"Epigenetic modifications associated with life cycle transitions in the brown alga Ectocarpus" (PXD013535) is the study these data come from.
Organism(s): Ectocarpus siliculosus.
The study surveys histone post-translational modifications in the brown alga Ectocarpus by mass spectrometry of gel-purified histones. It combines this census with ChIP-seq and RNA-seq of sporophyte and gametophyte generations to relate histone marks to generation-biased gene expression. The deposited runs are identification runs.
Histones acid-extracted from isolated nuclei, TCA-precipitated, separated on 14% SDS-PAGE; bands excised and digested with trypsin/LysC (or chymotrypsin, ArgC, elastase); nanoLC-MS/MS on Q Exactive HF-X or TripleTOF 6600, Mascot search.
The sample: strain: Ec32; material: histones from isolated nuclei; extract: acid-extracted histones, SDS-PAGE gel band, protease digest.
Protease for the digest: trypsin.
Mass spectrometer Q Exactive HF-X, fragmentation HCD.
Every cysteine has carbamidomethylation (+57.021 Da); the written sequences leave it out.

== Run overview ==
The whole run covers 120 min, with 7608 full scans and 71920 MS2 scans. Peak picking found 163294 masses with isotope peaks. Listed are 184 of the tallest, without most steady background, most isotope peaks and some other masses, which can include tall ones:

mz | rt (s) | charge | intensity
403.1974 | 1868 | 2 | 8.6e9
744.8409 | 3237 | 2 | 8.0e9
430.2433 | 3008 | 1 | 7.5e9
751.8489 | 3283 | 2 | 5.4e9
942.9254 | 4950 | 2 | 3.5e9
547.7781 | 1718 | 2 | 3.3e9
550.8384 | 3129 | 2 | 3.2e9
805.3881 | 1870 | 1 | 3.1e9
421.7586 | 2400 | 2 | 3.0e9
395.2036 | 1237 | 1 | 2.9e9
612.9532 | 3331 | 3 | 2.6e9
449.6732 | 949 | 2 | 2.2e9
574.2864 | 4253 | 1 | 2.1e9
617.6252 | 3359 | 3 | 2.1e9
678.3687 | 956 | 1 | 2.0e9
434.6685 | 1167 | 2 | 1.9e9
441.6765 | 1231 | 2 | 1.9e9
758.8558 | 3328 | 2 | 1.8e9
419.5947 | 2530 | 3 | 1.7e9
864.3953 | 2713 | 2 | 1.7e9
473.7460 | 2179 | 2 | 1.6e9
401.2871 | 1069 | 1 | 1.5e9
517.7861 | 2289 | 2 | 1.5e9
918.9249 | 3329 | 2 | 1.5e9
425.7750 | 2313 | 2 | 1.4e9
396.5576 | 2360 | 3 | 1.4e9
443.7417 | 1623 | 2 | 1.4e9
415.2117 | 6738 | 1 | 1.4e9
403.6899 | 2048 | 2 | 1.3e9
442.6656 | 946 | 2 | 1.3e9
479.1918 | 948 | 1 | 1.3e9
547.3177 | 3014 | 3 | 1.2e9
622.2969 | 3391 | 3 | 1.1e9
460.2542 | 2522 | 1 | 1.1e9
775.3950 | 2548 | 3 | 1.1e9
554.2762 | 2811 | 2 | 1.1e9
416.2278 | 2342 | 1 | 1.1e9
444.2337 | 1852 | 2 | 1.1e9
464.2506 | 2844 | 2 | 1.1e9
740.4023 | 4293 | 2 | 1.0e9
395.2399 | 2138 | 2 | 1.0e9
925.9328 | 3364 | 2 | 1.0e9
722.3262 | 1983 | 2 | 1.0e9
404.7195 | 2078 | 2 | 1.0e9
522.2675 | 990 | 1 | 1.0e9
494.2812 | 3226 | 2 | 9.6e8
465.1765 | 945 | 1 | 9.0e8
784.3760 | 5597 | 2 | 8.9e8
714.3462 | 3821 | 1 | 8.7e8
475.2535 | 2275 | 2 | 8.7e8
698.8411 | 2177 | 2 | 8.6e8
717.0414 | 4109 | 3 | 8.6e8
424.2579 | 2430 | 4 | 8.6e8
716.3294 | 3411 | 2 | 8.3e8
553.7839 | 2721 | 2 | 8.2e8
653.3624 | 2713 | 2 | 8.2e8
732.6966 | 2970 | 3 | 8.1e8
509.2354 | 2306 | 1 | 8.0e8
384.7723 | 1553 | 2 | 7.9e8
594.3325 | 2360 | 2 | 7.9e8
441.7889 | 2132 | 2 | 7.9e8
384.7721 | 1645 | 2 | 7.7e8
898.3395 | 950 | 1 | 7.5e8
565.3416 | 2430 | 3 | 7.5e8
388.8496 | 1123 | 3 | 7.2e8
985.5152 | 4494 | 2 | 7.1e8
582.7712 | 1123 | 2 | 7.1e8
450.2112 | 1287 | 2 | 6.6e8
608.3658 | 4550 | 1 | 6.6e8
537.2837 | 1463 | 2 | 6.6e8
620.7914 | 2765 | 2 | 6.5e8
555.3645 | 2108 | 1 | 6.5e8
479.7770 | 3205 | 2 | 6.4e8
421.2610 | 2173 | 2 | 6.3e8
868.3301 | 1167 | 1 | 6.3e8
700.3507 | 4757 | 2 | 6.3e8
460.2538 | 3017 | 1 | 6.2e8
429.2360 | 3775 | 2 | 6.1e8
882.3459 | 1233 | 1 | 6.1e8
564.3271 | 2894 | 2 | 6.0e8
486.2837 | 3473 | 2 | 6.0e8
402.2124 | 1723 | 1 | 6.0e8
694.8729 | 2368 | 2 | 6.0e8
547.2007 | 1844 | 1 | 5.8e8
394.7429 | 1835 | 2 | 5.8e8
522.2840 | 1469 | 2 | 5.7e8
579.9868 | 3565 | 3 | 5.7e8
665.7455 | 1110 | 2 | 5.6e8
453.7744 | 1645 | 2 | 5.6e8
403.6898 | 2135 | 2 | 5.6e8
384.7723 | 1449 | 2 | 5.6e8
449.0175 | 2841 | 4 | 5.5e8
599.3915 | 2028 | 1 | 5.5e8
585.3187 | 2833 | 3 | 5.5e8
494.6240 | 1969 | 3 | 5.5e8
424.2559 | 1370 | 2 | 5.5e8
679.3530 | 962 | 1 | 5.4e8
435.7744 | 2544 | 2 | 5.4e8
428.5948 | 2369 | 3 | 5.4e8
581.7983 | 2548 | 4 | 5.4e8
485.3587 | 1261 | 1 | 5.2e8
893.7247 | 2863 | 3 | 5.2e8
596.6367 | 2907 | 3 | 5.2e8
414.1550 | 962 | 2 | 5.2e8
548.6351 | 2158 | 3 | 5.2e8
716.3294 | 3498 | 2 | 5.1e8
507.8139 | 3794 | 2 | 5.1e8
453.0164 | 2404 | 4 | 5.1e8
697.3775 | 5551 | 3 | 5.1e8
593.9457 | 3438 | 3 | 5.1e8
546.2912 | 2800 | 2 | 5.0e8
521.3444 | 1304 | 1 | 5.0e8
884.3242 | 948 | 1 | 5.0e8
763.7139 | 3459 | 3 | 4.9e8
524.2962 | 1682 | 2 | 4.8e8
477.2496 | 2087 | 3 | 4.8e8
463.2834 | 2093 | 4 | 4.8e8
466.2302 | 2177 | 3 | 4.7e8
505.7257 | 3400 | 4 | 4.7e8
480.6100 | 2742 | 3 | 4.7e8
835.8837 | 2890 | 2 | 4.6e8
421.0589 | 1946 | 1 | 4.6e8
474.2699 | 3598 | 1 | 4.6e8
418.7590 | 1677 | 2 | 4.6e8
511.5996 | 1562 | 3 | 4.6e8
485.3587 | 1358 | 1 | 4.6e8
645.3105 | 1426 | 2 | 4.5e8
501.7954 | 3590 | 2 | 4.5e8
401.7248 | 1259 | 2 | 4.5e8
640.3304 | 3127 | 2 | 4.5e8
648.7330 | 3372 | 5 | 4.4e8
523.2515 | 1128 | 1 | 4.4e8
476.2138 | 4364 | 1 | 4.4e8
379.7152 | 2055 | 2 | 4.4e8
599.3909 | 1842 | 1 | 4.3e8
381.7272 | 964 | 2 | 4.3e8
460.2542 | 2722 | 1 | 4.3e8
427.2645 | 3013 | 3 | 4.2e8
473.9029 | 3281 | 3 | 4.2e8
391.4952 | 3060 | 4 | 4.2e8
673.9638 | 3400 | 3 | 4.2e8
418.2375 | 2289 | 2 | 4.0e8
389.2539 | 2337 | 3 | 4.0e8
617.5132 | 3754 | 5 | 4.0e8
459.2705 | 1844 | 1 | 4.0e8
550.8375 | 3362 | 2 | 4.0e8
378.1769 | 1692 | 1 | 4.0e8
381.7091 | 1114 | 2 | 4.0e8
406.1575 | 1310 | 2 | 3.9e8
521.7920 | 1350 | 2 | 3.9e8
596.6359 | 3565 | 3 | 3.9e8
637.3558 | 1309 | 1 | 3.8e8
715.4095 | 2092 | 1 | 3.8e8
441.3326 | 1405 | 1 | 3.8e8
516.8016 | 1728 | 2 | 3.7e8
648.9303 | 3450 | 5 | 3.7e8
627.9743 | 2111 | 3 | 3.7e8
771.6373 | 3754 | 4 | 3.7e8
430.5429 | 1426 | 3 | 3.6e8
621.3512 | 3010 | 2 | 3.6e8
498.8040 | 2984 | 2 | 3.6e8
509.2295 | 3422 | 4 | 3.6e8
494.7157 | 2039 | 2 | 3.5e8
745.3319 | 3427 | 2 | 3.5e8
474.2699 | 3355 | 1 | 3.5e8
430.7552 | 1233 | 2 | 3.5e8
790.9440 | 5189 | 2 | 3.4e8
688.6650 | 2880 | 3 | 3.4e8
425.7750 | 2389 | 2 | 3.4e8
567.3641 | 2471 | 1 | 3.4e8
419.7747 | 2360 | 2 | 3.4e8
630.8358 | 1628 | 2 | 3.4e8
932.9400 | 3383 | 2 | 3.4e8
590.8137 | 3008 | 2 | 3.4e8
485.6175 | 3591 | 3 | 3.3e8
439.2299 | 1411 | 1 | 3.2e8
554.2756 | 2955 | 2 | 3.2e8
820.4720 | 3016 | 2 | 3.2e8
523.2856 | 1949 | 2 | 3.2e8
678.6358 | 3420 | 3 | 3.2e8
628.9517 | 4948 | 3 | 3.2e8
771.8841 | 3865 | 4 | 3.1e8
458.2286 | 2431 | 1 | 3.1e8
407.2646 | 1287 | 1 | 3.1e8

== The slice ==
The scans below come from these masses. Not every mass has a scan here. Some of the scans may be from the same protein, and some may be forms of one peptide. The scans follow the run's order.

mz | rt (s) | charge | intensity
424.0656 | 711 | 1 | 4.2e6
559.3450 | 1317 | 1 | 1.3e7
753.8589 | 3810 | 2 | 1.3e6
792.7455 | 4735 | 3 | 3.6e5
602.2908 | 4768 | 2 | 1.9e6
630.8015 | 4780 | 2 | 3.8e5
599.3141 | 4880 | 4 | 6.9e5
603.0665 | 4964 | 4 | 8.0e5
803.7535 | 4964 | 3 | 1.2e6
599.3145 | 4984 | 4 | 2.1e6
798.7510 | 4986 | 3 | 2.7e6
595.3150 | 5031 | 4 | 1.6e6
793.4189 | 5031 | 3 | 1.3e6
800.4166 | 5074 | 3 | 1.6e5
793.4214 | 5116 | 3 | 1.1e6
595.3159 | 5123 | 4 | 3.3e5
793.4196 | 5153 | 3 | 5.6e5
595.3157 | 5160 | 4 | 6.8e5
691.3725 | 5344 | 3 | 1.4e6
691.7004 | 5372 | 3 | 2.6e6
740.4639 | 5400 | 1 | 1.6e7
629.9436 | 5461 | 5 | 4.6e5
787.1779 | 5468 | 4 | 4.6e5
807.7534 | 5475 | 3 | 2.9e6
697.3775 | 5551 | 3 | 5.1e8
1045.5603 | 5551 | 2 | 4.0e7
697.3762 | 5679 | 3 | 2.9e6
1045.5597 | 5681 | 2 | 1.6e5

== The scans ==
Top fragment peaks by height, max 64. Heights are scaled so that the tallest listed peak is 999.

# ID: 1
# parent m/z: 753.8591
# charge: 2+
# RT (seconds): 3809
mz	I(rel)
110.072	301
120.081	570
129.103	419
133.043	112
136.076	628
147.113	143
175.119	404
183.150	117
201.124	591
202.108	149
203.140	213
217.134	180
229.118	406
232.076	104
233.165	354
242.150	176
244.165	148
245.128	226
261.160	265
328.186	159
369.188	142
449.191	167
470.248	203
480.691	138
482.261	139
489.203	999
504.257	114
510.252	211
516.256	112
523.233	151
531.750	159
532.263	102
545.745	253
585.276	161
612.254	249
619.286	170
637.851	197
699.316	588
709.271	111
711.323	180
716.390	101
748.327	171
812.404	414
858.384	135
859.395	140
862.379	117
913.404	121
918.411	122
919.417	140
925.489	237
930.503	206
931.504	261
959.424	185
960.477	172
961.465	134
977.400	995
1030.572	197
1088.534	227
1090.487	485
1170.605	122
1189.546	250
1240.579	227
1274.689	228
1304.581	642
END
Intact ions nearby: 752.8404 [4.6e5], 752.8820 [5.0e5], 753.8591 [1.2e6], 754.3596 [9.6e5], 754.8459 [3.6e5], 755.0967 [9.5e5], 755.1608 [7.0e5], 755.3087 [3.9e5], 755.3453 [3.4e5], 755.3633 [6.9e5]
Putative peptide: M(ox)RSLDENDLVDIA (0.99)
Explained peaks: [(203.140, "y2"), (328.186, "internal-DLV"), (480.691, "b8-NH3++"), (489.203, "b8++"), (504.257, "b4"), (545.745, "b9++"), (619.286, "b5"), (748.327, "b6"), (862.379, "b7"), (913.404, "b8-CH4SO"), (977.400, "b8"), (1090.487, "b9"), (1189.546, "b10"), (1240.579, "b11-CH4SO"), (1304.581, "b11")]

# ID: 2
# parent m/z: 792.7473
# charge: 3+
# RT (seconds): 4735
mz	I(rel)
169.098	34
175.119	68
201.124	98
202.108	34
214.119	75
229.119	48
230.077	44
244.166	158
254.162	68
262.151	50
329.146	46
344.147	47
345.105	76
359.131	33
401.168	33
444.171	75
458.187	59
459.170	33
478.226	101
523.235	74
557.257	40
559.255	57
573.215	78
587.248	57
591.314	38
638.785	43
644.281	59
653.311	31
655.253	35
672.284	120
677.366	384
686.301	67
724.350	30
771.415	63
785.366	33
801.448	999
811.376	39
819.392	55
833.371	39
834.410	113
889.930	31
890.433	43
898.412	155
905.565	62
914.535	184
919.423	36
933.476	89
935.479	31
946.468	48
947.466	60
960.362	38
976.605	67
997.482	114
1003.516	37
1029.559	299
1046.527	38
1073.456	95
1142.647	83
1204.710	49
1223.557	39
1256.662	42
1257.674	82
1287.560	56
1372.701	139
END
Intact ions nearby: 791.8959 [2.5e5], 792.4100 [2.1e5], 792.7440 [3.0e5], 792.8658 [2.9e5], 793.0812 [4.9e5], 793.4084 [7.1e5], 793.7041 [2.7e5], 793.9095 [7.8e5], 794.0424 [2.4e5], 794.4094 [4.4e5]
Putative peptide: M(ox)RSLDEN(-nh3)DLVDIAGHILLQPK (0.35)
Explained peaks: [(244.166, "y2"), (644.281, "b11++"), (771.415, "precursor-CH4SO+++"), (833.371, "b15++"), (889.930, "b16++"), (890.433, "b16++ isotope"), (905.565, "y8"), (946.468, "b17++"), (960.362, "b8"), (976.605, "y9"), (1073.456, "b9"), (1204.710, "y11"), (1223.557, "b11-CH4SO"), (1287.560, "b11")]

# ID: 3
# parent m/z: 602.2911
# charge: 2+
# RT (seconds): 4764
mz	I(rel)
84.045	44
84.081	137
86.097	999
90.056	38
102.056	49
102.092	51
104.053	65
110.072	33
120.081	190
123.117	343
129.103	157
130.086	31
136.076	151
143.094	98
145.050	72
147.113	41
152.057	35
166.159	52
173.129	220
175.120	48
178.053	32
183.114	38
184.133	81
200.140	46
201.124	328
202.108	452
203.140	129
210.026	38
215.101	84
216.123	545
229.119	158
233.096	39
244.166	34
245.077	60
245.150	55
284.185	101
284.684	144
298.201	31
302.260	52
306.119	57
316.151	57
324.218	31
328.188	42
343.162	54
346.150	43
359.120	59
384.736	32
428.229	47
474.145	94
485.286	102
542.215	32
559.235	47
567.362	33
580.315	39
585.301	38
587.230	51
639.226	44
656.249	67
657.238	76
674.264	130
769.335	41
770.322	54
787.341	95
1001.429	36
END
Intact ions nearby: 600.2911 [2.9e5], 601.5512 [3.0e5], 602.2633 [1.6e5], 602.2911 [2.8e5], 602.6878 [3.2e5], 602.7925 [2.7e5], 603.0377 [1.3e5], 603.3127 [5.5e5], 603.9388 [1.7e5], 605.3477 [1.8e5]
Relative to scan 1, this peptide measures about 303.14 Da lighter. The peaks in common include that scan's y2. Moved by the same mass: scan 1's b4 to 201.124 (b2 here), b5 to 316.151 (b3 here), b7 to 559.235 (b5 here), b8 to 674.264 (b6 here), b9 to 787.341 (b7 here).
Putative peptide: SLDENDLVDIA (0.99)
Explained peaks: [(84.045, "Imm-E-H2O"), (86.097, "Imm-L/I"), (90.056, "y1"), (102.056, "Imm-E"), (173.129, "a2"), (183.114, "b2-H2O"), (201.124, "b2"), (203.140, "y2"), (316.151, "b3"), (328.188, "internal-DLV"), (343.162, "internal-NDL"), (359.120, "internal-DEN"), (474.145, "internal-DEND"), (542.215, "b5-NH3"), (559.235, "b5"), (656.249, "b6-H2O"), (657.238, "b6-NH3"), (674.264, "b6"), (769.335, "b7-H2O"), (770.322, "b7-NH3"), (787.341, "b7")]

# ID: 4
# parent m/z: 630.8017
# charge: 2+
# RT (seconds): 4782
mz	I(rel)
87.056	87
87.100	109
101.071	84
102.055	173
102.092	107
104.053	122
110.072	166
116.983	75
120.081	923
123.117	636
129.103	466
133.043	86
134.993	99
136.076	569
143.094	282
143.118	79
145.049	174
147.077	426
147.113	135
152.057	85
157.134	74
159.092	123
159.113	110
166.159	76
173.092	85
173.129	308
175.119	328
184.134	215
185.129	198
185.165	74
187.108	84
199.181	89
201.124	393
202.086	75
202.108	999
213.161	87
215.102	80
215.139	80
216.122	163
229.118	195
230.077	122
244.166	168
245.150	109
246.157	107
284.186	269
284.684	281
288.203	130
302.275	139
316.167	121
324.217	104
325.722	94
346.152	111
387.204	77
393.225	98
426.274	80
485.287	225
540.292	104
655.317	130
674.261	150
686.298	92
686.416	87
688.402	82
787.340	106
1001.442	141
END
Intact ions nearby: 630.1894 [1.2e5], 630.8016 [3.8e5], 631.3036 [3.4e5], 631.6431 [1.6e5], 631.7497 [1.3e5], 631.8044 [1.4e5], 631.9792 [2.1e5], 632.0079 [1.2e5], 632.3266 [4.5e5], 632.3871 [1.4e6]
Compared with scan 3, this peptide measures about 57.02 Da heavier. The peaks in common include scan 3's b2, b6 and b7. Shifted by that mass: that scan's y1 to 147.077 (y2 here).
Putative peptide: SLDENDLVDIAG (0.80)
Explained peaks: [(87.056, "Imm-N"), (102.055, "Imm-E"), (147.077, "y2"), (173.129, "a2"), (201.124, "b2"), (674.261, "b6"), (787.340, "b7"), (1001.442, "b9")]

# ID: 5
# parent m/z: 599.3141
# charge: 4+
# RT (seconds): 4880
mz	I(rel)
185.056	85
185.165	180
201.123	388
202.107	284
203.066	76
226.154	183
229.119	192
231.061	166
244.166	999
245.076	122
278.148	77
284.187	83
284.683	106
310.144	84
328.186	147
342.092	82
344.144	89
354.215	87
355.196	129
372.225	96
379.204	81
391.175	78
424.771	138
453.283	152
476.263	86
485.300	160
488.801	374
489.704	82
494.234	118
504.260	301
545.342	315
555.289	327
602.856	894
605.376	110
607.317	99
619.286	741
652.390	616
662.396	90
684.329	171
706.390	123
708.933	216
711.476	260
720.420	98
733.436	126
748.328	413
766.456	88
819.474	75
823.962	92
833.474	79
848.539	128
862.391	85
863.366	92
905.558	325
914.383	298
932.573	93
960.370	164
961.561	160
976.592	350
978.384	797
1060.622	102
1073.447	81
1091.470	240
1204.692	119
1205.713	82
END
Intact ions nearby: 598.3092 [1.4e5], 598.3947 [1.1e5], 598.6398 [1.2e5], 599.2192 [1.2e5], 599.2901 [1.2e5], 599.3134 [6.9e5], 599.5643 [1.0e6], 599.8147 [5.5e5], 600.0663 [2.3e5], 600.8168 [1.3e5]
Against scan 1, this peptide measures about 887.52 Da heavier. Recurring here: that scan's b4, b5 and b6.
Putative peptide: M(ox)RSLDEN(deam)DLVDIAGHILLQPK (0.99)
Explained peaks: [(201.123, "internal-SL"), (203.066, "internal-N(deam)D-CO"), (226.154, "y2-H2O"), (229.119, "internal-LD"), (231.061, "internal-N(deam)D"), (244.166, "y2"), (245.076, "internal-DE"), (310.144, "b5++"), (328.186, "internal-DLV"), (344.144, "internal-N(deam)DL"), (354.215, "y3-H2O"), (355.196, "y3-NH3"), (372.225, "y3"), (391.175, "b3"), (424.771, "y7++"), (453.283, "y8++"), (476.263, "a4"), (488.801, "y9++"), (504.260, "b4"), (545.342, "y10++"), (555.289, "b5-CH4SO"), (602.856, "y11++"), (619.286, "b5"), (652.390, "y12++"), (684.329, "b6-CH4SO"), (708.933, "y13++"), (711.476, "y6"), (748.328, "b6"), (823.962, "y15++"), (848.539, "y7"), (905.558, "y8"), (914.383, "b8-CH4SO"), (960.370, "b8-H2O"), (976.592, "y9"), (978.384, "b8"), (1073.447, "b9-H2O"), (1091.470, "b9")]

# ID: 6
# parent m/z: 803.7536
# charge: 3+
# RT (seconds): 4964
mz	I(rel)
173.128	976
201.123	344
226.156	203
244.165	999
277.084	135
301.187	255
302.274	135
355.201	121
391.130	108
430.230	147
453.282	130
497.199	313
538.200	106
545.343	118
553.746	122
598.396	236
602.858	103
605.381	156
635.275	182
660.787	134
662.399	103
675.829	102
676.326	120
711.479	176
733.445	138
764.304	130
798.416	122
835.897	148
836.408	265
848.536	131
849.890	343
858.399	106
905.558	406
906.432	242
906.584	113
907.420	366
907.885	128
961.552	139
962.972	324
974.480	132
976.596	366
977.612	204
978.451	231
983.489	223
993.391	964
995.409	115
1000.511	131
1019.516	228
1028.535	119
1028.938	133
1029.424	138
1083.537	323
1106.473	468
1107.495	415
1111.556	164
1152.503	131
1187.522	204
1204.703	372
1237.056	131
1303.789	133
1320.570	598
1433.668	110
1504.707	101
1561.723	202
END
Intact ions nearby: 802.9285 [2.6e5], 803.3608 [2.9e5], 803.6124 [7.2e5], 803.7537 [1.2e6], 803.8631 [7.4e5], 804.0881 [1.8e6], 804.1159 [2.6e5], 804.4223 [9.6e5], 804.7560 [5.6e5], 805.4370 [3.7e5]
Compared with scan 5, this peptide measures about 15.01 Da heavier. Shared peaks include that scan's y2, y6, y7, y8, y8++, y9, y10++ and y11++. Moved by the same mass: scan 5's b8 to 993.391, b9 to 1106.473.
Putative peptide: M(diox)RSLDENDLVDIAGHILLQPK (0.85)
Explained peaks: [(173.128, "internal-SL-CO"), (201.123, "internal-SL"), (226.156, "y2-H2O"), (244.165, "y2"), (355.201, "y3-NH3"), (453.282, "y8++"), (497.199, "b8++"), (545.343, "y10++"), (553.746, "b9++"), (598.396, "y5"), (602.858, "y11++"), (635.275, "b5"), (660.787, "b11++"), (711.479, "y6"), (848.536, "y7"), (849.890, "b15++"), (905.558, "y8"), (906.432, "b16++"), (962.972, "b17++"), (976.596, "y9"), (993.391, "b8"), (1019.516, "b18++"), (1083.537, "b19++"), (1106.473, "b9"), (1187.522, "b10-H2O"), (1204.703, "y11"), (1303.789, "y12"), (1320.570, "b11"), (1433.668, "b12"), (1504.707, "b13"), (1561.723, "b14")]

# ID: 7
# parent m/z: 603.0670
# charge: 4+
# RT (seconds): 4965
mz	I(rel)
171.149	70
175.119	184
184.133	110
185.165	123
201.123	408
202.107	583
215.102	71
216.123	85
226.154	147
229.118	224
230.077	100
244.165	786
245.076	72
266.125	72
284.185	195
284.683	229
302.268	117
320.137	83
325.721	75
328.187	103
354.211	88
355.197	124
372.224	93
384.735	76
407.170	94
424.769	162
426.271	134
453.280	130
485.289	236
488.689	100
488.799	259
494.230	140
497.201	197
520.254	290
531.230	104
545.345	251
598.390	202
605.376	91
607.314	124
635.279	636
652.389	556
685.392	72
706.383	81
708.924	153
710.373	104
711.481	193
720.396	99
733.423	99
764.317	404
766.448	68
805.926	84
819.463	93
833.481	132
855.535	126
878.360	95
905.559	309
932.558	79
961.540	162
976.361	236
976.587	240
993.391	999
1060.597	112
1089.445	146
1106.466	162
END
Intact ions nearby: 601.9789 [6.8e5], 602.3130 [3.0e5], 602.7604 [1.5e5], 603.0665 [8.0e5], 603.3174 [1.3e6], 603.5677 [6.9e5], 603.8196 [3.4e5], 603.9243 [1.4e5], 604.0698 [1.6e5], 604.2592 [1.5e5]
The same neutral mass as scan 6, at another charge and at about the same time. Shared peaks include that scan's b9, y2, y5, y6, y8, y8++, y9 and y10++.
Putative peptide: M(diox)RSLDENDLVDIAGHILLQPK (0.85)
Explained peaks: [(201.123, "internal-SL"), (215.102, "internal-VD"), (226.154, "y2-H2O"), (229.118, "internal-LD"), (230.077, "internal-ND"), (244.165, "y2"), (245.076, "internal-DE"), (266.125, "internal-AGH"), (320.137, "b2"), (328.187, "internal-DLV"), (354.211, "y3-H2O"), (355.197, "y3-NH3"), (372.224, "y3"), (407.170, "b3"), (424.769, "y7++"), (453.280, "y8++"), (488.689, "b8-NH3++"), (488.799, "y9++"), (497.201, "b8++"), (520.254, "b4"), (545.345, "y10++"), (598.390, "y5"), (635.279, "b5"), (652.389, "y12++"), (708.924, "y13++"), (711.481, "y6"), (764.317, "b6"), (766.448, "y14++"), (878.360, "b7"), (905.559, "y8"), (976.361, "b8-NH3"), (976.587, "y9"), (993.391, "b8"), (1089.445, "b9-NH3"), (1106.466, "b9")]

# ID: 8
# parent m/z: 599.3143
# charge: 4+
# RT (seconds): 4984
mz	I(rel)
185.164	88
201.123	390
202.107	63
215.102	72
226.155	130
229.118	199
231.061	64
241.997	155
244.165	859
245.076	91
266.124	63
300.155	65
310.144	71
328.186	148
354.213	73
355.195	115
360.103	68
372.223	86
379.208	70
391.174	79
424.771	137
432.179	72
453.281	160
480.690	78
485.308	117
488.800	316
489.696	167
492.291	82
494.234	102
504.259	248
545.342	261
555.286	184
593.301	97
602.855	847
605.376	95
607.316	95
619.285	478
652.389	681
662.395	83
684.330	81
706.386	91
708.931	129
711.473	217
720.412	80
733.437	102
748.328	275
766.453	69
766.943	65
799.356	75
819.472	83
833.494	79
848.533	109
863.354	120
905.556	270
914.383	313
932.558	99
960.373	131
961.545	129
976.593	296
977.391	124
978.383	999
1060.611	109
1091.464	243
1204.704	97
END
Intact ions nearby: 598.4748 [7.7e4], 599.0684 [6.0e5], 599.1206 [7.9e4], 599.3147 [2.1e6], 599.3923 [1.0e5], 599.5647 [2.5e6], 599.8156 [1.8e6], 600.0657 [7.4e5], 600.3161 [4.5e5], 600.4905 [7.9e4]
Same precursor as scan 5, but 2 min later. Shared peaks include that scan's y8, y8++, y9, y9++, y10++, y11++, y12++ and y13++.
Putative peptide: M(ox)RSLDEN(deam)DLVDIAGHILLQPK (0.99)
Explained peaks: [(201.123, "internal-SL"), (215.102, "internal-VD"), (226.155, "y2-H2O"), (229.118, "internal-LD"), (231.061, "internal-N(deam)D"), (244.165, "y2"), (245.076, "internal-DE"), (266.124, "internal-AGH"), (300.155, "internal-DIA"), (310.144, "b5++"), (328.186, "internal-DLV"), (354.213, "y3-H2O"), (355.195, "y3-NH3"), (360.103, "internal-DEN(deam)"), (372.223, "y3"), (379.208, "internal-IAGH"), (391.174, "b3"), (424.771, "y7++"), (432.179, "b7++"), (453.281, "y8++"), (480.690, "b8-H2O++"), (485.308, "y4"), (488.800, "y9++"), (489.696, "b8++"), (504.259, "b4"), (545.342, "y10++"), (555.286, "b5-CH4SO"), (602.855, "y11++"), (619.285, "b5"), (652.389, "y12++"), (684.330, "b6-CH4SO"), (708.931, "y13++"), (711.473, "y6"), (748.328, "b6"), (799.356, "b7-CH4SO"), (848.533, "y7"), (863.354, "b7"), (905.556, "y8"), (914.383, "b8-CH4SO"), (960.373, "b8-H2O"), (976.593, "y9"), (978.383, "b8"), (1091.464, "b9"), (1204.704, "y11")]

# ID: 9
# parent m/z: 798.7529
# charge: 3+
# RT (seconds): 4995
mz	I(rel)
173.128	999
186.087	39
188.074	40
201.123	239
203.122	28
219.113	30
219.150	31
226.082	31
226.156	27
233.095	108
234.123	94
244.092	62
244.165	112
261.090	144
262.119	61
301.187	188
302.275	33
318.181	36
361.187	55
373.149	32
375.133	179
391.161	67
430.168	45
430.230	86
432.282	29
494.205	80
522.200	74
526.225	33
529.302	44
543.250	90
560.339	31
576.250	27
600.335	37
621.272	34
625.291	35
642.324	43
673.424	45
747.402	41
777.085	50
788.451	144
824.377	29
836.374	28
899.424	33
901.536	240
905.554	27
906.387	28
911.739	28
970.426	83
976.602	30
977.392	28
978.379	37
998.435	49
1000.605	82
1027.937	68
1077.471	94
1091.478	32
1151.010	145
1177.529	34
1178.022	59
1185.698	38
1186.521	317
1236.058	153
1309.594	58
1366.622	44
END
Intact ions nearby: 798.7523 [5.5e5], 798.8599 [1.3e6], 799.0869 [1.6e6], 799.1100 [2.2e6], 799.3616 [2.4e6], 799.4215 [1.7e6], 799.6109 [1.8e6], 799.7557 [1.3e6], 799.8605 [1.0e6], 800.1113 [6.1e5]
Putative peptide: M(ox)RSLDEN(deam)DLVDIAGHILLQPK (0.25); alternatively M(ox)RSLDENDLVDIAGHILLQPK picked at isotope +1 (0.15)
Explained peaks for the first candidate: [(226.156, "y2-H2O"), (244.165, "y2"), (905.554, "y8"), (976.602, "y9"), (978.379, "b8"), (1091.478, "b9")]

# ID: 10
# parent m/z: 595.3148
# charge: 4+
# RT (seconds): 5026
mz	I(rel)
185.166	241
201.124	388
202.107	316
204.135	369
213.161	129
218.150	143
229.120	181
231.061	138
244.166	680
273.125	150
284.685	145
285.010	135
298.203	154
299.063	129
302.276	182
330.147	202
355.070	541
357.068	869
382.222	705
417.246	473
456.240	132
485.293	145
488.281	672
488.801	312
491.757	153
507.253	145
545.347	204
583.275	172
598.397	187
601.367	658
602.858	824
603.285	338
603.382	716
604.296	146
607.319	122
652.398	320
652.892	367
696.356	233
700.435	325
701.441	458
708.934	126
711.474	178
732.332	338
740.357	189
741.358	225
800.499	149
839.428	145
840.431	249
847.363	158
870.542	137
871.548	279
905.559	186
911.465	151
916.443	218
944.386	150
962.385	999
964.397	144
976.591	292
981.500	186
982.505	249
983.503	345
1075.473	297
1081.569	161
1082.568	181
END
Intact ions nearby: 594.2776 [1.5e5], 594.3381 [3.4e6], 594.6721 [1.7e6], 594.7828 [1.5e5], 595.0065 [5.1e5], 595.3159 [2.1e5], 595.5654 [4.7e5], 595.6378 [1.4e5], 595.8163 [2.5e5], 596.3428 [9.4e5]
Relative to scan 5, this peptide measures about 16.00 Da lighter. The peaks in common include that scan's y6, y8, y9, y9++, y10++, y11++, y12++ and y13++. Shifted by that mass: that scan's b5 to 603.285, b6 to 732.332, b8 to 962.385, b9 to 1075.473.
Putative peptide: MRSLDEN(deam)DLVDIAGHILLQPK (0.99)
Explained peaks: [(244.166, "y2"), (488.801, "y9++"), (545.347, "y10++"), (598.397, "y5"), (602.858, "y11++"), (603.285, "b5"), (652.398, "y12++"), (708.934, "y13++"), (711.474, "y6"), (732.332, "b6"), (847.363, "b7"), (905.559, "y8"), (944.386, "b8-H2O"), (962.385, "b8"), (976.591, "y9"), (1075.473, "b9")]

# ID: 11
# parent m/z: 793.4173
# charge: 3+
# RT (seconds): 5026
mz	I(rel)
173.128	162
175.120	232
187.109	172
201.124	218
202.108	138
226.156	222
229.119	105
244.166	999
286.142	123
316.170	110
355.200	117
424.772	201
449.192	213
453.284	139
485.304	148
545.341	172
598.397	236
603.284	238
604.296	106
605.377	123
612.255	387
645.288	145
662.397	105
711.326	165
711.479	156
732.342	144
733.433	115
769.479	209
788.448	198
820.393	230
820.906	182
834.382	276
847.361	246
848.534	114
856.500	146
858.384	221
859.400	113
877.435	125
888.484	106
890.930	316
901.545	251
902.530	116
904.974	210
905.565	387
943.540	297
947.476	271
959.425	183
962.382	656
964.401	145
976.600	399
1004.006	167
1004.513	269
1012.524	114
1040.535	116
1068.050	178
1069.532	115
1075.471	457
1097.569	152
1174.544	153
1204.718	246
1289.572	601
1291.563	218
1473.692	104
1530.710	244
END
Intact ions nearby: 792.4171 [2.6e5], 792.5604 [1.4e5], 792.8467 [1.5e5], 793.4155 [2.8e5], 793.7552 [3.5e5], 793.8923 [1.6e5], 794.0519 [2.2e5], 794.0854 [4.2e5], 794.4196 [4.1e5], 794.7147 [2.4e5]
Same neutral mass as scan 10, in a different charge state and at about the same time. Recurring here: scan 10's b8, b9, y2, y5, y6, y8, y9 and y10++.
Putative peptide: MRSLDEN(deam)DLVDIAGHILLQPK (0.99)
Explained peaks: [(173.128, "internal-SL-CO"), (201.124, "internal-SL"), (226.156, "y2-H2O"), (229.119, "internal-LD"), (244.166, "y2"), (355.200, "y3-NH3"), (424.772, "y7++"), (453.284, "y8++"), (485.304, "y4"), (545.341, "y10++"), (598.397, "y5"), (603.284, "b5"), (645.288, "b11++"), (711.479, "y6"), (732.342, "b6"), (834.382, "b15++"), (847.361, "b7"), (848.534, "y7"), (888.484, "y16++"), (890.930, "b16++"), (905.565, "y8"), (947.476, "b17++"), (962.382, "b8"), (976.600, "y9"), (1004.006, "b18++"), (1004.513, "b18++ isotope"), (1068.050, "b19++"), (1075.471, "b9"), (1174.544, "b10"), (1204.718, "y11"), (1289.572, "b11"), (1473.692, "b13"), (1530.710, "b14")]

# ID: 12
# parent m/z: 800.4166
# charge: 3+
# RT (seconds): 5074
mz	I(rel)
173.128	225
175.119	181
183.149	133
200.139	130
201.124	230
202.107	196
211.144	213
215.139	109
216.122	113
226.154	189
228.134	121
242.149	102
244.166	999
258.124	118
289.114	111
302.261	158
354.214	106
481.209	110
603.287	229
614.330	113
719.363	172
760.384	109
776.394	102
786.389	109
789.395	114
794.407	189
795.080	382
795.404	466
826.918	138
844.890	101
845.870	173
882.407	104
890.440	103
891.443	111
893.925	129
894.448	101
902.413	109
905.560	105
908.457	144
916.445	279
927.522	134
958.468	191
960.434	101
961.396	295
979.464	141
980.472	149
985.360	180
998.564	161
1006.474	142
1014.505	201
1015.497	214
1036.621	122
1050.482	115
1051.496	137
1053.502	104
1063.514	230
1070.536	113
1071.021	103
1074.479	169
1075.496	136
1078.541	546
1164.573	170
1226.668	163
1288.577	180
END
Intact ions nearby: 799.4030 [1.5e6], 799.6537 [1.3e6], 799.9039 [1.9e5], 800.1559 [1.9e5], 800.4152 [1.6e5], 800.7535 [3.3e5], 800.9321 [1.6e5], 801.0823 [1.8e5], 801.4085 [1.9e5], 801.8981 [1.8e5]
Putative peptide: unassigned

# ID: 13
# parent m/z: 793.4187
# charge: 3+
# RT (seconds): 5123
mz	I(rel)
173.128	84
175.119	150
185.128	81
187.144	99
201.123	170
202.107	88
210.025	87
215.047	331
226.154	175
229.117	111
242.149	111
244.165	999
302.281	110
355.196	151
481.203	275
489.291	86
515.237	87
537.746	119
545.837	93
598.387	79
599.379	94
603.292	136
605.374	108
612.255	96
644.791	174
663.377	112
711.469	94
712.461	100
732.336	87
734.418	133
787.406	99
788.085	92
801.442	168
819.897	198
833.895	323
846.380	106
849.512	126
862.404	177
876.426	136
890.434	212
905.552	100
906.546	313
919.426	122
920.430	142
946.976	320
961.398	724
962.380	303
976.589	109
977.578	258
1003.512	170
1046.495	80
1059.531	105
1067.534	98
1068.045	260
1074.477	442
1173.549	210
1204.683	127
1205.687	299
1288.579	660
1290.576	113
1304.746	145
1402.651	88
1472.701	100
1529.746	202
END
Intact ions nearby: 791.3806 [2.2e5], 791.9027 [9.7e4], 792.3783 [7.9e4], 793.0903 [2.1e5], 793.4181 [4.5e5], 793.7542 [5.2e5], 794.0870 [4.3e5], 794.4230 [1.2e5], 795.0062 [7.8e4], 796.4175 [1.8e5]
Same neutral mass as scan 10, at another charge, but 2 min later. A modification may sit on another residue here, which would move the fragments between the two sites. Shared peaks include that scan's b5, b6 and y2.
Putative peptide: MRSLDENDLVDIAGHILLQ(deam)PK (0.98)
Explained peaks: [(173.128, "internal-SL-CO"), (185.128, "internal-IA"), (201.123, "internal-SL"), (226.154, "y2-H2O"), (229.117, "internal-LD"), (242.149, "internal-IAG"), (244.165, "y2"), (355.196, "y3-H2O"), (481.203, "b8++"), (489.291, "y9++"), (537.746, "b9++"), (545.837, "y10++"), (599.379, "y5"), (603.292, "b5"), (644.791, "b11++"), (712.461, "y6"), (732.336, "b6"), (787.406, "precursor-H2O+++"), (833.895, "b15++"), (846.380, "b7"), (849.512, "y7"), (890.434, "b16++"), (906.546, "y8"), (946.976, "b17++"), (961.398, "b8"), (977.578, "y9"), (1003.512, "b18++"), (1046.495, "a9"), (1059.531, "b19-NH3++"), (1068.045, "b19++"), (1074.477, "b9"), (1173.549, "b10"), (1205.687, "y11"), (1288.579, "b11"), (1304.746, "y12"), (1472.701, "b13"), (1529.746, "b14")]

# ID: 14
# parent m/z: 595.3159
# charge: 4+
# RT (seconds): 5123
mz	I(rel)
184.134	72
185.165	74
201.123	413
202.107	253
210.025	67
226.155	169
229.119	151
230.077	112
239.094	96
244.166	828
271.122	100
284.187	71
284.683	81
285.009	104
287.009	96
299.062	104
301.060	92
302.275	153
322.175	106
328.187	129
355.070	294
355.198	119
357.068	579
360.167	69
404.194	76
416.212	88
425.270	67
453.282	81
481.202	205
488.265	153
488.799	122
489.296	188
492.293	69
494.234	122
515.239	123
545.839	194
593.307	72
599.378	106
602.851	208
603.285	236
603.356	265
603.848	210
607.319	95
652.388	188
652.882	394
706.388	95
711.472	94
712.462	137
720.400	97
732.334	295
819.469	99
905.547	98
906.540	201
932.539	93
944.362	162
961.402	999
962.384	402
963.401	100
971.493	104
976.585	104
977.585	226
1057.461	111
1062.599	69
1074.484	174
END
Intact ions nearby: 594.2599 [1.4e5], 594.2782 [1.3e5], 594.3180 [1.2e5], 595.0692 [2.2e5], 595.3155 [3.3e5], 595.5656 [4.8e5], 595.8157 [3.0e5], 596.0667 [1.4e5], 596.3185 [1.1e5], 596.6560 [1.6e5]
The same neutral mass as scan 13, at another charge and at about the same time. Shared peaks include that scan's b9, y2, y5, y6, y8, y9, y9++ and y10++.
Putative peptide: MRSLDENDLVDIAGHILLQ(deam)PK (0.95)
Explained peaks: [(201.123, "internal-SL"), (226.155, "y2-H2O"), (229.119, "internal-LD"), (230.077, "internal-ND"), (244.166, "y2"), (271.122, "b2-NH3"), (328.187, "internal-DLV"), (355.198, "y3-H2O"), (425.270, "y7++"), (481.202, "b8++"), (488.265, "b4"), (489.296, "y9++"), (545.839, "y10++"), (599.378, "y5"), (603.285, "b5"), (603.356, "y11++"), (652.882, "y12++"), (712.462, "y6"), (732.334, "b6"), (906.540, "y8"), (944.362, "b8-NH3"), (961.402, "b8"), (977.585, "y9"), (1057.461, "b9-NH3"), (1074.484, "b9")]

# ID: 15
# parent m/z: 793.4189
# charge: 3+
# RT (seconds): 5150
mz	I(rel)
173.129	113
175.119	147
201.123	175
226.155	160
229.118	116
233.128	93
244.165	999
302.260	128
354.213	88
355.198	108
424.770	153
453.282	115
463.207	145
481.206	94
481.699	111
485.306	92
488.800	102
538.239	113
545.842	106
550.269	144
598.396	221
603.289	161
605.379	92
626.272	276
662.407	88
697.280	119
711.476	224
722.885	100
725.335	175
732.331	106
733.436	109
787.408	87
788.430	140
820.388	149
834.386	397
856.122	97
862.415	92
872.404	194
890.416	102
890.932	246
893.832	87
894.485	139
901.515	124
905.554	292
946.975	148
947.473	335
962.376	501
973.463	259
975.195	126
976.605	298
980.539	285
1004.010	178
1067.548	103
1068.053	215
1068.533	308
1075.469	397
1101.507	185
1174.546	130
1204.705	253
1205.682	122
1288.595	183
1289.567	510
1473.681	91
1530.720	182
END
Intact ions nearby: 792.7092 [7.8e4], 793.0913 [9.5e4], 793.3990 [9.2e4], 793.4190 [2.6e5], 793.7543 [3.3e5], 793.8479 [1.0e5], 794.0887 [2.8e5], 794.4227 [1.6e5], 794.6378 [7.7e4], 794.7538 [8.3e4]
Same neutral mass as scan 14, at another charge and at about the same time. A modification may sit on another residue here, which would move the fragments between the two sites. Shared peaks include that scan's b5, b6 and y2.
Putative peptide: MRSLDEN(deam)DLVDIAGHILLQPK (0.95)
Explained peaks: [(173.129, "internal-SL-CO"), (201.123, "internal-SL"), (226.155, "y2-H2O"), (229.118, "internal-LD"), (244.165, "y2"), (354.213, "y3-H2O"), (355.198, "y3-NH3"), (424.770, "y7++"), (453.282, "y8++"), (481.699, "b8++"), (485.306, "y4"), (488.800, "y9++"), (538.239, "b9++"), (598.396, "y5"), (603.289, "b5"), (711.476, "y6"), (732.331, "b6"), (787.408, "precursor-H2O+++"), (834.386, "b15++"), (890.932, "b16++"), (905.554, "y8"), (947.473, "b17++"), (962.376, "b8"), (976.605, "y9"), (1004.010, "b18++"), (1068.053, "b19++"), (1075.469, "b9"), (1174.546, "b10"), (1204.705, "y11"), (1289.567, "b11"), (1473.681, "b13"), (1530.720, "b14")]

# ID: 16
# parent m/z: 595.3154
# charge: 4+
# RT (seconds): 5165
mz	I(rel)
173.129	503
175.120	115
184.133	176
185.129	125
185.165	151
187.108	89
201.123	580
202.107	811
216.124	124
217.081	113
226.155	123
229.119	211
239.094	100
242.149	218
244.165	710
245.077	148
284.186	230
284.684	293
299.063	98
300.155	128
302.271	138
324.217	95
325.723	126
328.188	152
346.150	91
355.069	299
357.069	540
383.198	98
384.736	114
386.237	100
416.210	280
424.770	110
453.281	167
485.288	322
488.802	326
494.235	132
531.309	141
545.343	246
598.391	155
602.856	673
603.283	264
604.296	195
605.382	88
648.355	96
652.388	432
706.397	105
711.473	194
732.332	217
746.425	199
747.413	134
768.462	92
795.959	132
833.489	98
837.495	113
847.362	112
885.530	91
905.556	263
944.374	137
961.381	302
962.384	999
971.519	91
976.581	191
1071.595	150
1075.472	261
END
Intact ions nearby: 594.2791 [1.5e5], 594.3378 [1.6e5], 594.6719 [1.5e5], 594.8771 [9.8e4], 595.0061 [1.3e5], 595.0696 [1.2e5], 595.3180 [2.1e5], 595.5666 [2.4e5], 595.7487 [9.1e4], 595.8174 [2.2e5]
The same neutral mass as scan 15, in a different charge state and at about the same time. The peaks in common include scan 15's b9, y2, y5, y6, y7++, y8, y8++ and y9++.
Putative peptide: MRSLDEN(deam)DLVDIAGHILLQPK (0.99)
Explained peaks: [(226.155, "y2-H2O"), (242.149, "internal-IAG"), (244.165, "y2"), (300.155, "internal-DIA"), (328.188, "internal-DLV"), (424.770, "y7++"), (453.281, "y8++"), (488.802, "y9++"), (545.343, "y10++"), (598.391, "y5"), (602.856, "y11++"), (652.388, "y12++"), (711.473, "y6"), (732.332, "b6"), (847.362, "b7"), (905.556, "y8"), (944.374, "b8-H2O"), (962.384, "b8"), (1075.472, "b9")]

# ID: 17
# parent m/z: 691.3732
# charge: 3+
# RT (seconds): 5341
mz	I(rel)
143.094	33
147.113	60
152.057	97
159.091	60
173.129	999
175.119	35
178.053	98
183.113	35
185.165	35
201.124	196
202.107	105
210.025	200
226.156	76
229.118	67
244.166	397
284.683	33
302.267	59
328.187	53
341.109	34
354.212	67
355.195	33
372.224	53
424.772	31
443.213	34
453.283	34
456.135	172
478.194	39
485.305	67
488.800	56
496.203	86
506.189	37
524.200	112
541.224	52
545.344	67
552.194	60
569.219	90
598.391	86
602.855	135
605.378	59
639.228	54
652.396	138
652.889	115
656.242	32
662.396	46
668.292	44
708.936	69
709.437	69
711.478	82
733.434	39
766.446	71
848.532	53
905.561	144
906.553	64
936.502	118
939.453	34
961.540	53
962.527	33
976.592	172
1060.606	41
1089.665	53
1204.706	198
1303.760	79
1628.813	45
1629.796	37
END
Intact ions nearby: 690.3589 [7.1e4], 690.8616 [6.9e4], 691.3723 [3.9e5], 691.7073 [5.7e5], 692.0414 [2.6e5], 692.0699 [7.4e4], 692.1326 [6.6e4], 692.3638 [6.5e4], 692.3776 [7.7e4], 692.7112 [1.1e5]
Against scan 11, this peptide measures about 306.13 Da lighter. Shared peaks include that scan's y6, y7, y7++, y8, y8++, y9, y10++ and y11. Shifted by that mass: scan 11's b7 to 541.224 (b5 here).
Putative peptide: SLD(-h2o)ENDLVDIAGHILLQPK (0.80); alternatively SLDE(-h2o)NDLVDIAGHILLQPK (0.05)
Explained peaks for the first candidate: [(147.113, "y1"), (173.129, "a2"), (183.113, "b2-H2O"), (201.124, "b2"), (226.156, "y2-H2O"), (229.118, "internal-DL"), (244.166, "y2"), (328.187, "internal-DLV"), (341.109, "internal-D(-h2o)EN"), (354.212, "y3-H2O"), (355.195, "y3-NH3"), (372.224, "y3"), (424.772, "y7++"), (443.213, "internal-DLVD"), (453.283, "y8++"), (456.135, "internal-D(-h2o)END"), (485.305, "y4"), (488.800, "y9++"), (524.200, "b5-NH3"), (541.224, "b5"), (545.344, "y10++"), (598.391, "y5"), (602.855, "y11++"), (639.228, "b6-NH3"), (652.396, "y12++"), (708.936, "y13++"), (709.437, "y13++ isotope"), (711.478, "y6"), (766.446, "y14++"), (848.532, "y7"), (905.561, "y8"), (936.502, "y17++"), (976.592, "y9"), (1089.665, "y10"), (1204.706, "y11"), (1303.760, "y12")]

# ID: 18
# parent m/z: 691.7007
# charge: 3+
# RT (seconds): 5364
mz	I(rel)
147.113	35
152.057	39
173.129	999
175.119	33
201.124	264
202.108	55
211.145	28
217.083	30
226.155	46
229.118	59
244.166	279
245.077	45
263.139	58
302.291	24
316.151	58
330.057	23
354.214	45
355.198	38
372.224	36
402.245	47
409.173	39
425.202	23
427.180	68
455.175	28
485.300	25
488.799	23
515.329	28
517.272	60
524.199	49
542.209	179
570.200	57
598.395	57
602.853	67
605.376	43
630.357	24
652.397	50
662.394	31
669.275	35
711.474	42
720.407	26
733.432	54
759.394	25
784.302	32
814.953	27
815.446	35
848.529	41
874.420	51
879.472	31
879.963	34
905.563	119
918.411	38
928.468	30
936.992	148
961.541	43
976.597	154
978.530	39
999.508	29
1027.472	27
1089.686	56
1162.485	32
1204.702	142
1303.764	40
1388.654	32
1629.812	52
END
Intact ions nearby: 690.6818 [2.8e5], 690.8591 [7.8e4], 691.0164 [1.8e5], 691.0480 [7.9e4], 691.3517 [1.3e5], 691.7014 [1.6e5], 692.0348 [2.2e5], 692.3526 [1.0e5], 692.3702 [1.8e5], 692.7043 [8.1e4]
Against scan 11, the neutral mass is about 305.15 Da lighter. Shared peaks include that scan's y2, y4, y5, y6, y7, y8, y9 and y11. Moved by the same mass: that scan's b7 to 542.209 (b5 here).
Putative peptide: SLDEN(-nh3)DLVDIAGHILLQPK (0.75)
Explained peaks: [(147.113, "y1"), (173.129, "a2"), (201.124, "b2"), (217.083, "internal-DE-CO"), (226.155, "y2-H2O"), (229.118, "internal-LD"), (244.166, "y2"), (245.077, "internal-DE"), (316.151, "b3"), (354.214, "y3-H2O"), (355.198, "y3-NH3"), (372.224, "y3"), (425.202, "internal-N(-nh3)DLV"), (427.180, "b4-H2O"), (455.175, "internal-LDEN(-nh3)"), (485.300, "y4"), (488.799, "y9++"), (524.199, "b5-H2O"), (542.209, "b5"), (598.395, "y5"), (602.853, "y11++"), (652.397, "y12++"), (711.474, "y6"), (814.953, "y15++"), (848.529, "y7"), (879.472, "y16++"), (905.563, "y8"), (928.468, "y17-NH3++"), (936.992, "y17++"), (976.597, "y9"), (1089.686, "y10"), (1204.702, "y11"), (1303.764, "y12")]

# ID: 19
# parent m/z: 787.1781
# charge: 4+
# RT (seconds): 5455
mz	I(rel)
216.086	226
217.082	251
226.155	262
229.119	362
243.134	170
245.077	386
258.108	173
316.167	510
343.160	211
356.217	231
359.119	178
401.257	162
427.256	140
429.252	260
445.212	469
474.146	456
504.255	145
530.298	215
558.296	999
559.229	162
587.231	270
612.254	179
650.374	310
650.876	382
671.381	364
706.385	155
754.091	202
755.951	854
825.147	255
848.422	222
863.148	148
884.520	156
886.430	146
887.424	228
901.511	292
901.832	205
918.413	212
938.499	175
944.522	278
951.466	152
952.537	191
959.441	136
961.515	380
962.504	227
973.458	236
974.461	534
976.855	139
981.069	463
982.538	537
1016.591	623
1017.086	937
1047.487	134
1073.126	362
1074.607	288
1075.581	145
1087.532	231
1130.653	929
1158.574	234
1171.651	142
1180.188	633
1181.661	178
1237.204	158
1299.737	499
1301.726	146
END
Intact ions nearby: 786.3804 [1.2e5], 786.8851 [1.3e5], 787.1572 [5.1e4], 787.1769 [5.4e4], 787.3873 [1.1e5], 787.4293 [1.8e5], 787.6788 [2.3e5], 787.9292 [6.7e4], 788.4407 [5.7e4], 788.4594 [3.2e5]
Putative peptide: SLDENDLVDIAGHILLQPKILSEKWGGGK (0.90)
Explained peaks: [(343.160, "internal-NDL"), (359.119, "internal-DEN"), (474.146, "internal-DEND"), (504.255, "y5"), (559.229, "b5"), (650.374, "y12++"), (650.876, "y12++ isotope"), (754.091, "y21+++"), (848.422, "y8"), (863.148, "y24+++"), (886.430, "b8"), (961.515, "y9"), (962.504, "b26+++"), (981.069, "y18++"), (982.538, "y27+++"), (1016.591, "y19++"), (1017.086, "y19++ isotope"), (1073.126, "y20++"), (1074.607, "y10"), (1130.653, "y21++"), (1171.651, "y22-NH3++"), (1180.188, "y22++"), (1299.737, "y12")]

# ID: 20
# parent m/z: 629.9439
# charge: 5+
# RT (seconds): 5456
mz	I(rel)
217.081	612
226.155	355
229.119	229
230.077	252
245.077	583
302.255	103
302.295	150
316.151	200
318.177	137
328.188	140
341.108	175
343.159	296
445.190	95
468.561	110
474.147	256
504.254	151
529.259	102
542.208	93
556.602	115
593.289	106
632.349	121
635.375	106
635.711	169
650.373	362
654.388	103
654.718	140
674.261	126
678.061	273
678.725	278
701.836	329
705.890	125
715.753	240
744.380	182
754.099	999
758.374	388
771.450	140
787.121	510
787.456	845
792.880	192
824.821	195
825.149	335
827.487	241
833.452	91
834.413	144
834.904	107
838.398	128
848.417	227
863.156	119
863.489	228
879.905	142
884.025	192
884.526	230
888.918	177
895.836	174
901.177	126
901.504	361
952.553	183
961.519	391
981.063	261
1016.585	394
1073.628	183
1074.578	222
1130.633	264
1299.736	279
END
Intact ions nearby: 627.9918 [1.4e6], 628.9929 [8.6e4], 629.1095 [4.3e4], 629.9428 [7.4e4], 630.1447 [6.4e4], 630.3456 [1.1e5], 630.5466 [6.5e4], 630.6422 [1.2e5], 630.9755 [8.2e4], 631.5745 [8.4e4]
Same neutral mass as scan 19, in a different charge state and at about the same time. Shared peaks include scan 19's y9, y12, y12++, y18++, y19++, y21++, y21+++ and y24+++.
Putative peptide: SLDENDLVDIAGHILLQPKILSEKWGGGK (0.99)
Explained peaks: [(217.081, "internal-SE"), (226.155, "internal-PK"), (229.119, "internal-LD"), (230.077, "internal-ND"), (245.077, "internal-DE"), (316.151, "b3"), (318.177, "y4"), (328.188, "internal-DLV"), (343.159, "internal-NDL"), (445.190, "b4"), (474.147, "internal-DEND"), (504.254, "y5"), (542.208, "b5-NH3"), (632.349, "y6"), (635.375, "y17+++"), (635.711, "y17+++ isotope"), (650.373, "y12++"), (654.388, "y18+++"), (654.718, "y18+++ isotope"), (674.261, "b6"), (678.061, "y19+++"), (705.890, "y13-NH3++"), (715.753, "y20+++"), (744.380, "y7-NH3"), (754.099, "y21+++"), (787.121, "y22+++"), (787.456, "y22+++ isotope"), (824.821, "y23+++"), (825.149, "y23+++ isotope"), (827.487, "y15++"), (848.417, "y8"), (863.156, "y24+++"), (863.489, "y24+++ isotope"), (884.025, "y16++"), (884.526, "y16++ isotope"), (901.177, "y25+++"), (901.504, "y25+++ isotope"), (952.553, "y17++"), (961.519, "y9"), (981.063, "y18++"), (1016.585, "y19++"), (1074.578, "y10"), (1130.633, "y21++"), (1299.736, "y12")]

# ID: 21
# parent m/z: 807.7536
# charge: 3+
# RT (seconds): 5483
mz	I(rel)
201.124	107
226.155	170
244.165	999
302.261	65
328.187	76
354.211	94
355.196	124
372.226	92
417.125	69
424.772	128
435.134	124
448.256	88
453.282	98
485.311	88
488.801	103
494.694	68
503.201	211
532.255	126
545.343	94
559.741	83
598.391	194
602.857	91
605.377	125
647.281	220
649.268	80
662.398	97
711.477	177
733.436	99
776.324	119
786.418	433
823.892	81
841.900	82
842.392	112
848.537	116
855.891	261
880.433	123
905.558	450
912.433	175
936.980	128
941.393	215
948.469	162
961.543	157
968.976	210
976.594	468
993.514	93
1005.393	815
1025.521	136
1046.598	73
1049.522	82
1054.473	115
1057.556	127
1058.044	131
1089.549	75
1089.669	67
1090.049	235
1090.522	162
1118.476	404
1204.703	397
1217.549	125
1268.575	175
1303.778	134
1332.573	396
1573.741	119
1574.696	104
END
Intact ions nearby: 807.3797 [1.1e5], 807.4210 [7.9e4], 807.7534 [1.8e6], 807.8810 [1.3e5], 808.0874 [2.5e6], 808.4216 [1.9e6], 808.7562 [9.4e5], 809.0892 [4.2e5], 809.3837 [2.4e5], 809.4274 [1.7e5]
Relative to scan 8, this peptide measures about 27.01 Da heavier. The peaks in common include that scan's y7++, y8, y8++, y9, y9++, y10++, y11 and y11++. Shifted by that mass, divided by the ion's charge: scan 8's b8 to 1005.393, b8++ to 503.201, b9 to 1118.476.
Putative peptide: (fo)-M(ox)RSLDENDLVDIAGHILLQPK (0.75)
Explained peaks: [(201.124, "internal-SL"), (226.155, "y2-H2O"), (244.165, "y2"), (328.187, "internal-DLV"), (354.211, "y3-H2O"), (355.196, "y3-NH3"), (372.226, "y3"), (424.772, "y7++"), (453.282, "y8++"), (485.311, "y4"), (488.801, "y9++"), (503.201, "b8++"), (532.255, "b4"), (545.343, "y10++"), (559.741, "b9++"), (598.391, "y5"), (602.857, "y11++"), (647.281, "b5"), (711.477, "y6"), (776.324, "b6"), (786.418, "precursor-CH4SO+++"), (848.537, "y7"), (855.891, "b15++"), (905.558, "y8"), (912.433, "b16++"), (936.980, "y17-NH3++"), (941.393, "b8-CH4SO"), (968.976, "b17++"), (976.594, "y9"), (1005.393, "b8"), (1025.521, "b18++"), (1054.473, "b9-CH4SO"), (1089.549, "b19++"), (1089.669, "y10"), (1118.476, "b9"), (1204.703, "y11"), (1217.549, "b10"), (1268.575, "b11-CH4SO"), (1303.778, "y12"), (1332.573, "b11")]

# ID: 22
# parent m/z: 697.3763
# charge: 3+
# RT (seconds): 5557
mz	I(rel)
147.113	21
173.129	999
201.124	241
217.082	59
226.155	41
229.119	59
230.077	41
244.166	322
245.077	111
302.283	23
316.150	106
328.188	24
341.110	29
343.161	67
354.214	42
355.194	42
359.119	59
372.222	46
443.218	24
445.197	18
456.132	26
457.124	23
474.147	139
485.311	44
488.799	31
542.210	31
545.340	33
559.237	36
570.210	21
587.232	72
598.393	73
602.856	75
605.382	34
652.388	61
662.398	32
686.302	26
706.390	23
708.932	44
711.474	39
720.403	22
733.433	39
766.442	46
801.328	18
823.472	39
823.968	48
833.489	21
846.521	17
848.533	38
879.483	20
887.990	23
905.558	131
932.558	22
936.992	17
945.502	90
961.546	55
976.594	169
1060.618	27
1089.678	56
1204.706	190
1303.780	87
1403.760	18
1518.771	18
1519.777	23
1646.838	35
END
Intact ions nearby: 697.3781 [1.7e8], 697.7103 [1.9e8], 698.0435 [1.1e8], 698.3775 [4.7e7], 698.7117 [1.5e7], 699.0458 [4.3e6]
Against scan 3, this peptide measures about 886.54 Da heavier. Shared peaks include that scan's b2, b3 and b5. Shifted by that mass: scan 3's y1 to 976.594 (y9 here), y2 to 1089.678 (y10 here).
Putative peptide: SLDENDLVDIAGHILLQPK (0.99)
Explained peaks: [(147.113, "y1"), (173.129, "a2"), (201.124, "b2"), (217.082, "internal-DE-CO"), (226.155, "y2-H2O"), (229.119, "internal-LD"), (230.077, "internal-ND"), (244.166, "y2"), (245.077, "internal-DE"), (316.150, "b3"), (328.188, "internal-DLV"), (341.110, "internal-DEN-H2O"), (343.161, "internal-NDL"), (354.214, "y3-H2O"), (355.194, "y3-NH3"), (359.119, "internal-DEN"), (372.222, "y3"), (445.197, "b4"), (474.147, "internal-DEND"), (485.311, "y4"), (488.799, "y9++"), (542.210, "b5-NH3"), (545.340, "y10++"), (559.237, "b5"), (598.393, "y5"), (602.856, "y11++"), (652.388, "y12++"), (708.932, "y13++"), (711.474, "y6"), (766.442, "y14++"), (823.472, "y15++"), (823.968, "y15++ isotope"), (848.533, "y7"), (879.483, "y16-NH3++"), (887.990, "y16++"), (905.558, "y8"), (936.992, "y17-NH3++"), (945.502, "y17++"), (976.594, "y9"), (1089.678, "y10"), (1204.706, "y11"), (1303.780, "y12")]

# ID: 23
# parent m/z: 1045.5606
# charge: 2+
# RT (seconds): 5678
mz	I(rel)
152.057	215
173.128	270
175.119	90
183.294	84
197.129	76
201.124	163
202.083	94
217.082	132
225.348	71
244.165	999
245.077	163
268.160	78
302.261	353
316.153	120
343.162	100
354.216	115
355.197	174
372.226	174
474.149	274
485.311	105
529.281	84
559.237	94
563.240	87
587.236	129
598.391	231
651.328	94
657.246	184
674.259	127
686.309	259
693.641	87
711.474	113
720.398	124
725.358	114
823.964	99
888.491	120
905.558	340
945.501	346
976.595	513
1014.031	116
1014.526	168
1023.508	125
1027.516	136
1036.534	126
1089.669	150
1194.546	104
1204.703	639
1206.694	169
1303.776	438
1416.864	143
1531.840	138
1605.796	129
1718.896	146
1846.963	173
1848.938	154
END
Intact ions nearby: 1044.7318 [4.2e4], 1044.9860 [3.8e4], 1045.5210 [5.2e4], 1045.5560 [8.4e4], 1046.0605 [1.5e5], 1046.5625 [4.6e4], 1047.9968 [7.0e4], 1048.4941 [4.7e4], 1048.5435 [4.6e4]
The same neutral mass as scan 22, at another charge, but 2 min later. The peaks in common include that scan's y5, y6, y8, y9, y10, y11, y12 and y17++.
Putative peptide: SLDENDLVDIAGHILLQPK (0.99)
Explained peaks: [(173.128, "a2"), (201.124, "b2"), (217.082, "internal-DE-CO"), (244.165, "y2"), (245.077, "internal-DE"), (316.153, "b3"), (343.162, "internal-NDL"), (354.216, "y3-H2O"), (355.197, "y3-NH3"), (372.226, "y3"), (474.149, "internal-DEND"), (485.311, "y4"), (559.237, "b5"), (598.391, "y5"), (657.246, "b6-NH3"), (674.259, "b6"), (711.474, "y6"), (905.558, "y8"), (945.501, "y17++"), (976.595, "y9"), (1089.669, "y10"), (1204.703, "y11"), (1303.776, "y12"), (1416.864, "y13"), (1605.796, "b15"), (1718.896, "b16"), (1846.963, "b17")]

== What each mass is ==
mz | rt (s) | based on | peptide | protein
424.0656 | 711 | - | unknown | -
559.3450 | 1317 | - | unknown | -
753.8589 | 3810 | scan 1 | M(ox)RSLDENDLVDIA | psbV
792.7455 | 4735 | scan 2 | M(ox)RSLDEN(-nh3)DLVDIAGHILLQPK (only a guess) | psbV, if the peptide is right
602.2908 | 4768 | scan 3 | SLDENDLVDIA | psbV
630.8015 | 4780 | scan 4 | SLDENDLVDIAG (uncertain) | psbV, if the peptide is right
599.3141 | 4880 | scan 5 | M(ox)RSLDEN(deam)DLVDIAGHILLQPK | psbV
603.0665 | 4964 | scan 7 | M(diox)RSLDENDLVDIAGHILLQPK | psbV
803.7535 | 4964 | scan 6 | M(diox)RSLDENDLVDIAGHILLQPK | psbV
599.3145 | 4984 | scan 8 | M(ox)RSLDEN(deam)DLVDIAGHILLQPK | psbV
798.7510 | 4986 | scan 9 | M(ox)RSLDEN(deam)DLVDIAGHILLQPK (only a guess) | psbV, if the peptide is right
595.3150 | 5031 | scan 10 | MRSLDEN(deam)DLVDIAGHILLQPK | psbV
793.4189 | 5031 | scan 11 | MRSLDEN(deam)DLVDIAGHILLQPK | psbV
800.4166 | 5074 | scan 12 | unknown | -
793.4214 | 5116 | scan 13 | MRSLDENDLVDIAGHILLQ(deam)PK | psbV
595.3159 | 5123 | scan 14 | MRSLDENDLVDIAGHILLQ(deam)PK | psbV
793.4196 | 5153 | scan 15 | MRSLDEN(deam)DLVDIAGHILLQPK | psbV
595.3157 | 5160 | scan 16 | MRSLDEN(deam)DLVDIAGHILLQPK | psbV
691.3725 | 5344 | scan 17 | SLD(-h2o)ENDLVDIAGHILLQPK (site uncertain) | psbV
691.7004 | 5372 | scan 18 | SLDEN(-nh3)DLVDIAGHILLQPK (uncertain) | psbV, if the peptide is right
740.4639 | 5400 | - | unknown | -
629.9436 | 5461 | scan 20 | SLDENDLVDIAGHILLQPKILSEKWGGGK | psbV
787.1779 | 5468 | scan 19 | SLDENDLVDIAGHILLQPKILSEKWGGGK | psbV
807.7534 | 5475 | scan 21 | (fo)-M(ox)RSLDENDLVDIAGHILLQPK (uncertain) | psbV, if the peptide is right
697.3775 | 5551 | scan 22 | SLDENDLVDIAGHILLQPK | psbV
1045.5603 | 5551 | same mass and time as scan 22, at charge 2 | SLDENDLVDIAGHILLQPK | psbV
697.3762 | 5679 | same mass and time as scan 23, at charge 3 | SLDENDLVDIAGHILLQPK | psbV
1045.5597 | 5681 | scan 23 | SLDENDLVDIAGHILLQPK | psbV

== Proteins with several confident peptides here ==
- Scans 1, 3, 5, 6, 7, 8, 10, 11, 13, 14, 15, 16, 17, 19, 20, 22 and 23: 5 peptides of Photosystem II extrinsic protein V (psbV, D1J771). These scans cover residues 128-158 of its 161 residues. Scans 2, 4, 9, 18 and 21 may belong here too.